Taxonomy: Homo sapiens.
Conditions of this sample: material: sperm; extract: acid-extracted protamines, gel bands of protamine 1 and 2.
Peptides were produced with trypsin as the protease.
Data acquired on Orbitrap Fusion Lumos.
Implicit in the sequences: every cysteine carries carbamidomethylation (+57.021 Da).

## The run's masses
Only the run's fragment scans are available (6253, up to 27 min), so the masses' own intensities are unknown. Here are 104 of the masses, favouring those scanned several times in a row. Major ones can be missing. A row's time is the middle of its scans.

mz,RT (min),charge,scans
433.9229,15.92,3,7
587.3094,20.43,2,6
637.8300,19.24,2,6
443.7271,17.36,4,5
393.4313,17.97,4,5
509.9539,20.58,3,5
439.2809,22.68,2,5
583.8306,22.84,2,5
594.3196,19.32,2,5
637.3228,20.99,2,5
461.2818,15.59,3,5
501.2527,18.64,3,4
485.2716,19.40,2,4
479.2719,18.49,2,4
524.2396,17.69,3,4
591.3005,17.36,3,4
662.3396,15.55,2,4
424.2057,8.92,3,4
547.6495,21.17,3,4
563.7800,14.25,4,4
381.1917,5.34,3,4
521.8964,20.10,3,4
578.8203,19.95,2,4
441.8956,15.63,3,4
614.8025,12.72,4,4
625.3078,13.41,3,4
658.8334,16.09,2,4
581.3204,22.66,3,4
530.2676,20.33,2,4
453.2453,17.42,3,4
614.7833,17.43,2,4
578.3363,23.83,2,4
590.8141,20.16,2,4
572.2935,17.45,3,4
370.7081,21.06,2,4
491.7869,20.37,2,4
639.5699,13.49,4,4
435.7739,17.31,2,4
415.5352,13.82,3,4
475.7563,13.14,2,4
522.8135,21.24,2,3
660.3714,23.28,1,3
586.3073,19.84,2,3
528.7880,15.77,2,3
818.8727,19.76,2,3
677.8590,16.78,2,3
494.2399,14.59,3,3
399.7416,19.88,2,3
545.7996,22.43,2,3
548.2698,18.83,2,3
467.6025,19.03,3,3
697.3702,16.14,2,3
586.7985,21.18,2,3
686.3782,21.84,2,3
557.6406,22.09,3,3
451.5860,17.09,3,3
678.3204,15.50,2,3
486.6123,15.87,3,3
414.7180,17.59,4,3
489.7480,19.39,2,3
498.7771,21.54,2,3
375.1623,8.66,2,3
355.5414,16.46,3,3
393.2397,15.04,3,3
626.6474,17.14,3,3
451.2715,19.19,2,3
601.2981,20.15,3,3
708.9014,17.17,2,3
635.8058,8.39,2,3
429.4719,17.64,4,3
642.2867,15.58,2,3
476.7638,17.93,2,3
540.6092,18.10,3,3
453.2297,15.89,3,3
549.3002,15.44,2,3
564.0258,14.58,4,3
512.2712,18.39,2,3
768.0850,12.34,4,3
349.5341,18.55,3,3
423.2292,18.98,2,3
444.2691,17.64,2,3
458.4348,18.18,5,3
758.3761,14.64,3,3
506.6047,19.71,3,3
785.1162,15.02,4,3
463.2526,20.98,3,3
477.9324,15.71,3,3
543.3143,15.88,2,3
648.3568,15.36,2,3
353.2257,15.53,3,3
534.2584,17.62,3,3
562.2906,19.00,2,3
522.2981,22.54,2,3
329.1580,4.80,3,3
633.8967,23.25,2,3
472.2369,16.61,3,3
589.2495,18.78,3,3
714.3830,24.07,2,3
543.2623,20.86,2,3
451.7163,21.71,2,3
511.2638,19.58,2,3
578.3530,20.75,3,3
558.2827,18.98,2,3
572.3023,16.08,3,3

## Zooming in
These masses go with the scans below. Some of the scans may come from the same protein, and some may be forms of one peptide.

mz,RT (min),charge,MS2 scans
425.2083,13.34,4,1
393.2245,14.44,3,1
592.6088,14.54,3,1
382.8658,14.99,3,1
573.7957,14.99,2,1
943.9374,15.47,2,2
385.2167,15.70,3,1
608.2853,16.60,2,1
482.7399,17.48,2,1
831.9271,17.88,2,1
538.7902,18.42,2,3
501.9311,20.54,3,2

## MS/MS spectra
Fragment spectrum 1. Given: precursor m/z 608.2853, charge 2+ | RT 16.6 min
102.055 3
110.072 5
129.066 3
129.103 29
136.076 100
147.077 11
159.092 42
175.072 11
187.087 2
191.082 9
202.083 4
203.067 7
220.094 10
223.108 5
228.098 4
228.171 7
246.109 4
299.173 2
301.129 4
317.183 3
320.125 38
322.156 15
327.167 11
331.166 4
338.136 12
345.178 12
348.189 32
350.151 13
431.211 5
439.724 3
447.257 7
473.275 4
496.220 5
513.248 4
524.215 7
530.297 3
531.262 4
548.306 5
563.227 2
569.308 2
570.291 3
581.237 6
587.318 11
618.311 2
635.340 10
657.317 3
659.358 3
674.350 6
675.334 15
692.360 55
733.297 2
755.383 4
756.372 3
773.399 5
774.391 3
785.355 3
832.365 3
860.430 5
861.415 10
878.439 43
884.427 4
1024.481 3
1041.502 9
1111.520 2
Potential peptides: no confident match

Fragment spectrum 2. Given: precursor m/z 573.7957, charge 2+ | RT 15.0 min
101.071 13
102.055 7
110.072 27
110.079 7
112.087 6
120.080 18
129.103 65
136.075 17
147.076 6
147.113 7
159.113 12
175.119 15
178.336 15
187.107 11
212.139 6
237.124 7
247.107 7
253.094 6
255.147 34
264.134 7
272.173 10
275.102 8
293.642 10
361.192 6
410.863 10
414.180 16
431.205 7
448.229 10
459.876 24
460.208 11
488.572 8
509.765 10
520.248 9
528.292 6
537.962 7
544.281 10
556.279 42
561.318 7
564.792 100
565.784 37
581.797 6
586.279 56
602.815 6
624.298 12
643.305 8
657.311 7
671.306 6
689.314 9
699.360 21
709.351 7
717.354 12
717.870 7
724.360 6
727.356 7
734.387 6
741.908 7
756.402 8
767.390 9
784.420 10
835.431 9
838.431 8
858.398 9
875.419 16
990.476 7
Potential peptides:
1) QYRLPGCPR (98%)
Source protein: Serine protease inhibitor Kazal-type 2 (SPINK2, P20155)
Fragment matches: {"y1": 175.119, "y2": 272.173, "y5": 586.279, "y5++": 293.642, "y6": 699.360, "y8++": 509.765, "b3": 448.229, "b4": 561.318, "b7": 875.419, "y2-NH3": 255.147, "y7-NH3": 838.431, "b2-NH3": 275.102, "b3-NH3": 431.205, "b4-NH3": 544.281, "b7-NH3": 858.398, "a1": 101.071, "a2": 264.134, "precursor-H2O++": 564.792, "R-NH3 immonium": 112.087, "Y immonium": 136.075}

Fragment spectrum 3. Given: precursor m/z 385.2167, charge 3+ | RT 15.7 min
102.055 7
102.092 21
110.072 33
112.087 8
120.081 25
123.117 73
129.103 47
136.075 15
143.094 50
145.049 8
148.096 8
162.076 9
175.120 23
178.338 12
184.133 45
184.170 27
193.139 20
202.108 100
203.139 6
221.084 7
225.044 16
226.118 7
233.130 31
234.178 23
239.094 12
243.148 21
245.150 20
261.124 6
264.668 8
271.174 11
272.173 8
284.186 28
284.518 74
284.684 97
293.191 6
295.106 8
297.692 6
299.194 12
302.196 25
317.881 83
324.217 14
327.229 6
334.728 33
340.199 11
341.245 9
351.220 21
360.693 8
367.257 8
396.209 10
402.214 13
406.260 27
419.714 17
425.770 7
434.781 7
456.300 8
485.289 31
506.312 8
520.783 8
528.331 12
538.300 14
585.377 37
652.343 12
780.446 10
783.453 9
Potential peptides:
1) LPYKNPTHLA (90%)
Source protein: Cilia- and flagella-associated protein 276 (CFAP276, Q5T5A4)
Fragment matches: {"y2": 203.139, "y3": 340.199, "y5": 538.300, "y6": 652.343, "y9++": 520.783, "H immonium": 110.072, "Y immonium": 136.075}

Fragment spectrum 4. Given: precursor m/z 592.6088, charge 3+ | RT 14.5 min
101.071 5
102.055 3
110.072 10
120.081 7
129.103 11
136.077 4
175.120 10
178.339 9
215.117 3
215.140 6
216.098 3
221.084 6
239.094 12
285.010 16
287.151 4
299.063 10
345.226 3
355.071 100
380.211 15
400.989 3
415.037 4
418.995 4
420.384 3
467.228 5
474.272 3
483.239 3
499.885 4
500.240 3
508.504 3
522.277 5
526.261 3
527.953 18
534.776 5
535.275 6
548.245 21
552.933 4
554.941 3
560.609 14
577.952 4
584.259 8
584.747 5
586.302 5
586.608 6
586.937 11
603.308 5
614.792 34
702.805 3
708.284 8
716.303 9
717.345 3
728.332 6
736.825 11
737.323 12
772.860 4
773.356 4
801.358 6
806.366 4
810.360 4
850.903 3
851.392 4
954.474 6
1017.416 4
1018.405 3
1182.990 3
Potential peptides:
1) FREDCPPDREELGR (99%)
Source protein: FAD-linked sulfhydryl oxidase ALR (GFER, P55789)
Fragment matches: {"y1": 175.120, "y3": 345.226, "y4": 474.272, "y5": 603.308, "y6++": 380.211, "y9++": 534.776, "y10++": 614.792, "y12++": 736.825, "b4": 548.245, "b5": 708.284, "b8": 1017.416, "b11++": 716.303, "b13++": 801.358, "y2-NH3": 215.117, "y8-NH3": 954.474, "y9-NH3++": 526.261, "y13-NH3++": 806.366, "b2-NH3": 287.151, "precursor-H2O+++": 586.608, "precursor-NH3+++": 586.937, "E immonium": 102.055, "F immonium": 120.081, "y9++ iso1": 535.275, "y12++ iso1": 737.323}

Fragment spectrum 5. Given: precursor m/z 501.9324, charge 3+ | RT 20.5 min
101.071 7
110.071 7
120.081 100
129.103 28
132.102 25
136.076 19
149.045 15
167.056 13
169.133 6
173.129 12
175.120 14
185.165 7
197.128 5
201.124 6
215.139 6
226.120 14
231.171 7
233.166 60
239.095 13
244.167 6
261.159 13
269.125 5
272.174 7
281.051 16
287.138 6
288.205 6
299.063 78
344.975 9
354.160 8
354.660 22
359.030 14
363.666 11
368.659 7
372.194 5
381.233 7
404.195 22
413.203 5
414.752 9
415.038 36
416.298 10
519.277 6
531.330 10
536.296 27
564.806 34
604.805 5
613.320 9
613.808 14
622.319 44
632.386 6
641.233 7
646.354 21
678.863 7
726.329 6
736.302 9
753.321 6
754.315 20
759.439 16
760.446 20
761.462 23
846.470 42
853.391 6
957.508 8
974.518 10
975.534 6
Potential peptides:
1) FLDGPQSLDDKLR (99%)
Source protein: Protein SPATA31F1 (SPATA31F1, Q6ZU69)
Fragment matches: {"y1": 175.120, "y2": 288.205, "y3": 416.298, "y4": 531.330, "y5": 646.354, "y6": 759.439, "y7": 846.470, "y8": 974.518, "y9++": 536.296, "y10++": 564.806, "y11++": 622.319, "y12++": 678.863, "b2": 261.159, "y8-NH3": 957.508, "y11-H2O++": 613.320, "y11-NH3++": 613.808, "a2": 233.166, "SL-CO internal": 173.129, "SL internal": 201.124, "PQ internal": 226.120, "Q immonium": 101.071, "F immonium": 120.081}

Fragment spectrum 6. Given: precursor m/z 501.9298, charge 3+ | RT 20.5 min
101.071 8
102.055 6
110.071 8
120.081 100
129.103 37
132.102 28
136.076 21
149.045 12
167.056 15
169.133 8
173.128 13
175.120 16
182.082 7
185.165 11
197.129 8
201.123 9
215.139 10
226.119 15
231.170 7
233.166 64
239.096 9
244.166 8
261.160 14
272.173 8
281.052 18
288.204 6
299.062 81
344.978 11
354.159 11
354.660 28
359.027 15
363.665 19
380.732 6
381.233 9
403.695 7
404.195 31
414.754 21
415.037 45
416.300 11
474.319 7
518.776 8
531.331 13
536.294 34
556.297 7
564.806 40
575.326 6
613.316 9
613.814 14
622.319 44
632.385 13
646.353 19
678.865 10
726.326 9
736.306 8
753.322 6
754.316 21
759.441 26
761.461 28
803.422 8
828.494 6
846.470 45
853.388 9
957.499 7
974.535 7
The same precursor as scan 5 and at about the same time. Shared peaks include scan 5's y5, y6, y7, y8, y9++, y10++, y11++ and y12++.
Potential peptides:
1) FLDGPQSLDDKLR (99%)
Source protein: Protein SPATA31F1 (SPATA31F1, Q6ZU69)
Fragment matches: {"y1": 175.120, "y2": 288.204, "y3": 416.300, "y4": 531.331, "y5": 646.353, "y6": 759.441, "y7": 846.470, "y8": 974.535, "y9++": 536.294, "y10++": 564.806, "y11++": 622.319, "y12++": 678.865, "b2": 261.160, "y8-NH3": 957.499, "y10-NH3++": 556.297, "y11-H2O++": 613.316, "y11-NH3++": 613.814, "a2": 233.166, "SL-CO internal": 173.128, "SL internal": 201.123, "PQ internal": 226.119, "Q immonium": 101.071, "F immonium": 120.081}

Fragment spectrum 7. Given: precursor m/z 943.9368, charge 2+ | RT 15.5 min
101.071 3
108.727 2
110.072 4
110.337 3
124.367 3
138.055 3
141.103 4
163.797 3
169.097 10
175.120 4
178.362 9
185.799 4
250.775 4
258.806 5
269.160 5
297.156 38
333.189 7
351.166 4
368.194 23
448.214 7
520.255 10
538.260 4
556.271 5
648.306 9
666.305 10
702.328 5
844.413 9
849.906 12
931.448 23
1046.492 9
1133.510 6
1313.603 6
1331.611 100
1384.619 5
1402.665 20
Potential peptides:
1) STPAQAPTSDSPVAEDASR (99%)
Source protein: FAD-linked sulfhydryl oxidase ALR (GFER, P55789)
Fragment matches: {"y1": 175.120, "y3": 333.189, "y4": 448.214, "y6": 648.306, "y8": 844.413, "y9": 931.448, "y10": 1046.492, "y11": 1133.510, "y13": 1331.611, "y13++": 666.305, "y14": 1402.665, "y17++": 849.906, "b6": 556.271, "y13-H2O": 1313.603, "y14-H2O": 1384.619, "b6-H2O": 538.260, "PA-CO internal": 141.103, "PA internal": 169.097, "PAQ internal": 297.156, "PAQA internal": 368.194, "Q immonium": 101.071}

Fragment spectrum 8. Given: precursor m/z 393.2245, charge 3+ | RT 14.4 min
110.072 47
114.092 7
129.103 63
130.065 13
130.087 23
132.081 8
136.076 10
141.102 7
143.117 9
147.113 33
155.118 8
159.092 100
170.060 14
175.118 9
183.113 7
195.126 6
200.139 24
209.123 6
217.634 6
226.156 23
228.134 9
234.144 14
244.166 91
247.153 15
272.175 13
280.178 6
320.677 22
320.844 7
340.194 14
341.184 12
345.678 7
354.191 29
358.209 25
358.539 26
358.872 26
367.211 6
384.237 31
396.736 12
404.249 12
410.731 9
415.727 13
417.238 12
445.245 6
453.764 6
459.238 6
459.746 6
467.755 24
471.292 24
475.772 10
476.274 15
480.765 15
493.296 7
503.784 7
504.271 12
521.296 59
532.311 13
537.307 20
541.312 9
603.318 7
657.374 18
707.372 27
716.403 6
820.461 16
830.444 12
Potential peptides:
1) NIRHWINPK (99%)
Source protein: Cilia- and flagella-associated protein 276 (CFAP276, Q5T5A4)
Fragment matches: {"y1": 147.113, "y2": 244.166, "y3": 358.209, "y4": 471.292, "y5": 657.374, "y7++": 475.772, "y8++": 532.311, "b2": 228.134, "b3": 384.237, "b4": 521.296, "b5": 707.372, "b5++": 354.191, "b6": 820.461, "b6++": 410.731, "b7++": 467.755, "y1-H2O": 129.103, "y1-NH3": 130.087, "y2-H2O": 226.156, "y3-NH3": 341.184, "y5-NH3++": 320.677, "b3-NH3": 367.211, "b4-NH3": 504.271, "b5-NH3++": 345.678, "b7-NH3++": 459.238, "a2": 200.139, "H immonium": 110.072, "W immonium": 159.092}

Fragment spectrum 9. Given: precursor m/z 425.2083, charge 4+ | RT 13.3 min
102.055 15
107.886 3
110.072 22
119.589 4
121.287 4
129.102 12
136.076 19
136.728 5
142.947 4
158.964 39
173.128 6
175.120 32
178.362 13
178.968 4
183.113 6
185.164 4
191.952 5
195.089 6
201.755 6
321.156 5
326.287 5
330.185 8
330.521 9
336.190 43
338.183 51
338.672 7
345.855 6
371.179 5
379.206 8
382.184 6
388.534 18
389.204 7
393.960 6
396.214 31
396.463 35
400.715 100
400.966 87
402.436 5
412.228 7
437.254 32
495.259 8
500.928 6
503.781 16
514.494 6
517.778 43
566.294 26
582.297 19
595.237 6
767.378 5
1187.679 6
Potential peptides: not identified

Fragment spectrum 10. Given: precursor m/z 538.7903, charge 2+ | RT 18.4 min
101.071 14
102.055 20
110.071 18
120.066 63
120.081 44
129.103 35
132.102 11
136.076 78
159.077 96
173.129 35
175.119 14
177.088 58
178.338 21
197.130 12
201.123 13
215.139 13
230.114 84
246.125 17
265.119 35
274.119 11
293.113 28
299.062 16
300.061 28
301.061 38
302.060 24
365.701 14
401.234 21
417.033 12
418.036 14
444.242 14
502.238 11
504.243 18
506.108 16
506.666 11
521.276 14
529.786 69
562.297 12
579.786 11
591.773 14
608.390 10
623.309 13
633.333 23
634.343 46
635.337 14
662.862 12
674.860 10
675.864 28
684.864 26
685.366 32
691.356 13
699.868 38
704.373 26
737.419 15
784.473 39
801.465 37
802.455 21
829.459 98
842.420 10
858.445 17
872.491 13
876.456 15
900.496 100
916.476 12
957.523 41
Potential peptides:
1) YELRAPVAGT (99%)
Source protein: Phosphatidylethanolamine-binding protein 1 (PEBP1, P30086)
Fragment matches: {"y1": 120.066, "y2": 177.088, "y5": 444.242, "y8": 784.473, "b2": 293.113, "b4": 562.297, "b5": 633.333, "b6++": 365.701, "b7": 829.459, "b8": 900.496, "b9": 957.523, "y1-H2O": 102.055, "y2-H2O": 159.077, "y3-H2O": 230.114, "a2": 265.119, "a7": 801.465, "precursor-H2O++": 529.786, "PV internal": 197.130, "Y immonium": 136.076}

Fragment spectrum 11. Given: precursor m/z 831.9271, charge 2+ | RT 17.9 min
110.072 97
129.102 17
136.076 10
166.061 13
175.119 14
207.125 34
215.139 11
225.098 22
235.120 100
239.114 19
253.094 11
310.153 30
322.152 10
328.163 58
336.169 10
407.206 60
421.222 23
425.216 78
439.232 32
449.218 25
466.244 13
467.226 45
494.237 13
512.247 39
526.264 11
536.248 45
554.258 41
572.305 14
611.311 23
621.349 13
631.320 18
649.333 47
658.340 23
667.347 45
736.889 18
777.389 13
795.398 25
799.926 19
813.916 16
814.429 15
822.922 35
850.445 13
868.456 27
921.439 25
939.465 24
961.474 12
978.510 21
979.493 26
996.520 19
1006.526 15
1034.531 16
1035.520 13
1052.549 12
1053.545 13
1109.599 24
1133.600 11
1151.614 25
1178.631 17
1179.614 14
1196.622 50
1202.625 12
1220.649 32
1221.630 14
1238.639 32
Potential peptides:
1) ESIHSIQGSIVSPHTA (99%)
Source protein: Cilia- and flagella-associated protein 276 (CFAP276, Q5T5A4)
Fragment matches: {"y3": 328.163, "y4": 425.216, "y5": 512.247, "y6": 611.311, "y9": 868.456, "y10": 996.520, "y11": 1109.599, "y12": 1196.622, "b4": 467.226, "b5": 554.258, "b6": 667.347, "b7": 795.398, "b9": 939.465, "b10": 1052.549, "b11": 1151.614, "b12": 1238.639, "b14++": 736.889, "y3-H2O": 310.153, "y4-H2O": 407.206, "y5-H2O": 494.237, "y9-H2O": 850.445, "y10-H2O": 978.510, "y10-NH3": 979.493, "y12-H2O": 1178.631, "y12-NH3": 1179.614, "y13-H2O++": 658.340, "b4-H2O": 449.218, "b5-H2O": 536.248, "b6-H2O": 649.333, "b7-H2O": 777.389, "b9-H2O": 921.439, "b10-H2O": 1034.531, "b10-NH3": 1035.520, "b11-H2O": 1133.600, "b12-H2O": 1220.649, "b12-NH3": 1221.630, "a4": 439.232, "a5": 526.264, "precursor-H2O++": 822.922, "PH-CO internal": 207.125, "HS internal": 225.098, "PH internal": 235.120, "HT internal": 239.114, "SPH internal": 322.152, "PHT internal": 336.169, "VSPH internal": 421.222, "HSIQ internal": 466.244, "H immonium": 110.072, "b10 iso1": 1053.545}

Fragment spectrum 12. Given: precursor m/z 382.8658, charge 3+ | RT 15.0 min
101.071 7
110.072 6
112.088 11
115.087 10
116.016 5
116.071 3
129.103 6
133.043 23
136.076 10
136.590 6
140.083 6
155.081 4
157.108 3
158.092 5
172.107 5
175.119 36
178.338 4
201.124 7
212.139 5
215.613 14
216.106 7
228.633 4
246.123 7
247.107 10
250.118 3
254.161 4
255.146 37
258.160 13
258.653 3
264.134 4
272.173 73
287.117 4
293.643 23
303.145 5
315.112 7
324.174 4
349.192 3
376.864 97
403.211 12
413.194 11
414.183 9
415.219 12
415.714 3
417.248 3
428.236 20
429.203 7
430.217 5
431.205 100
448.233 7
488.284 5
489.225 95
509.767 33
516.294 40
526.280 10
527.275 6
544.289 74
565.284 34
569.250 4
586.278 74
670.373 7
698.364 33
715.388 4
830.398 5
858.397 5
Same neutral mass as scan 2, at another charge and at about the same time. Recurring here: scan 2's b3, y1, y2, y5, y5++ and y8++.
Potential peptides:
1) QYRLPGCPR (99%)
Source protein: Serine protease inhibitor Kazal-type 2 (SPINK2, P20155)
Fragment matches: {"y1": 175.119, "y2": 272.173, "y2++": 136.590, "y4": 489.225, "y5": 586.278, "y5++": 293.643, "y7++": 428.236, "y8++": 509.767, "b3": 448.233, "b6": 715.388, "y1-H2O": 157.108, "y1-NH3": 158.092, "y2-H2O": 254.161, "y2-NH3": 255.146, "y5-NH3": 569.250, "b3-H2O": 430.217, "b3-NH3": 431.205, "b3-H2O++": 215.613, "b3-NH3++": 216.106, "b4-NH3": 544.289, "b6-NH3": 698.364, "b6-H2O++": 349.192, "b7-NH3": 858.397, "a1": 101.071, "a2": 264.134, "precursor-H2O+++": 376.864, "PG internal": 155.081, "PGC internal": 315.112, "R-NH3 immonium": 112.088, "C(cam) immonium": 133.043, "Y immonium": 136.076}

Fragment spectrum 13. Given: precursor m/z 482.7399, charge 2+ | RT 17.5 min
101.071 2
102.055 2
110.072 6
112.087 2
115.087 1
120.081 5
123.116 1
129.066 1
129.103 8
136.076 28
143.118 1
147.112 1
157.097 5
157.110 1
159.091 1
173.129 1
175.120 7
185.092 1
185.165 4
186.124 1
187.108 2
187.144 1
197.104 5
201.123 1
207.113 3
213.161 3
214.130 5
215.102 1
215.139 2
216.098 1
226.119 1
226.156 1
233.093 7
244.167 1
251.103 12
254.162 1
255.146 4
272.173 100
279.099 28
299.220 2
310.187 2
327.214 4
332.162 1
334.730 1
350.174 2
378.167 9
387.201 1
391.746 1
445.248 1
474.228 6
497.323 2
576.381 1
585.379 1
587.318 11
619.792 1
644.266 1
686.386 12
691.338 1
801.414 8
Potential peptides:
1) YDVLSDPR (99%)
Source protein: DnaJ homolog subfamily B member 1 (DNAJB1, P25685)
Fragment matches: {"y1": 175.120, "y2": 272.173, "y3": 387.201, "y4": 474.228, "y5": 587.318, "y6": 686.386, "y7": 801.414, "b2": 279.099, "b3": 378.167, "y1-H2O": 157.110, "y2-H2O": 254.162, "y2-NH3": 255.146, "a2": 251.103, "a3": 350.174, "LS-CO internal": 173.129, "VL-CO internal": 185.165, "DV-CO internal": 187.108, "LS internal": 201.123, "VL internal": 213.161, "DV internal": 215.102, "R-NH3 immonium": 112.087, "Y immonium": 136.076}

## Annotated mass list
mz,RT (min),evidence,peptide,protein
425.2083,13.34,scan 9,unlabelled,-
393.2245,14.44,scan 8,NIRHWINPK,CFAP276
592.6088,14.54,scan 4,FREDCPPDREELGR,GFER
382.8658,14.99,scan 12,QYRLPGCPR,SPINK2
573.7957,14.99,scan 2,QYRLPGCPR,SPINK2
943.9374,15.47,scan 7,STPAQAPTSDSPVAEDASR,GFER
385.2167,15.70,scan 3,LPYKNPTHLA,CFAP276
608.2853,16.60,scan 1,unlabelled,-
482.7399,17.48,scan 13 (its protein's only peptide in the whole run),YDVLSDPR,DNAJB1 (rests on one peptide)
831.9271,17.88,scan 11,ESIHSIQGSIVSPHTA,CFAP276
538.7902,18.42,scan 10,YELRAPVAGT,PEBP1
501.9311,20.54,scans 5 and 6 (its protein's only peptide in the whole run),FLDGPQSLDDKLR,SPATA31F1 (rests on one peptide)

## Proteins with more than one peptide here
- Scans 3, 8 and 11: 3 peptides of Cilia- and flagella-associated protein 276 (CFAP276, Q5T5A4). These scans cover residues 29-38, 127-135 and 137-152 of its 169 residues.
- Scans 4 and 7: 2 peptides of FAD-linked sulfhydryl oxidase ALR (GFER, P55789). These scans cover residues 49-67 and 91-104 of its 205 residues.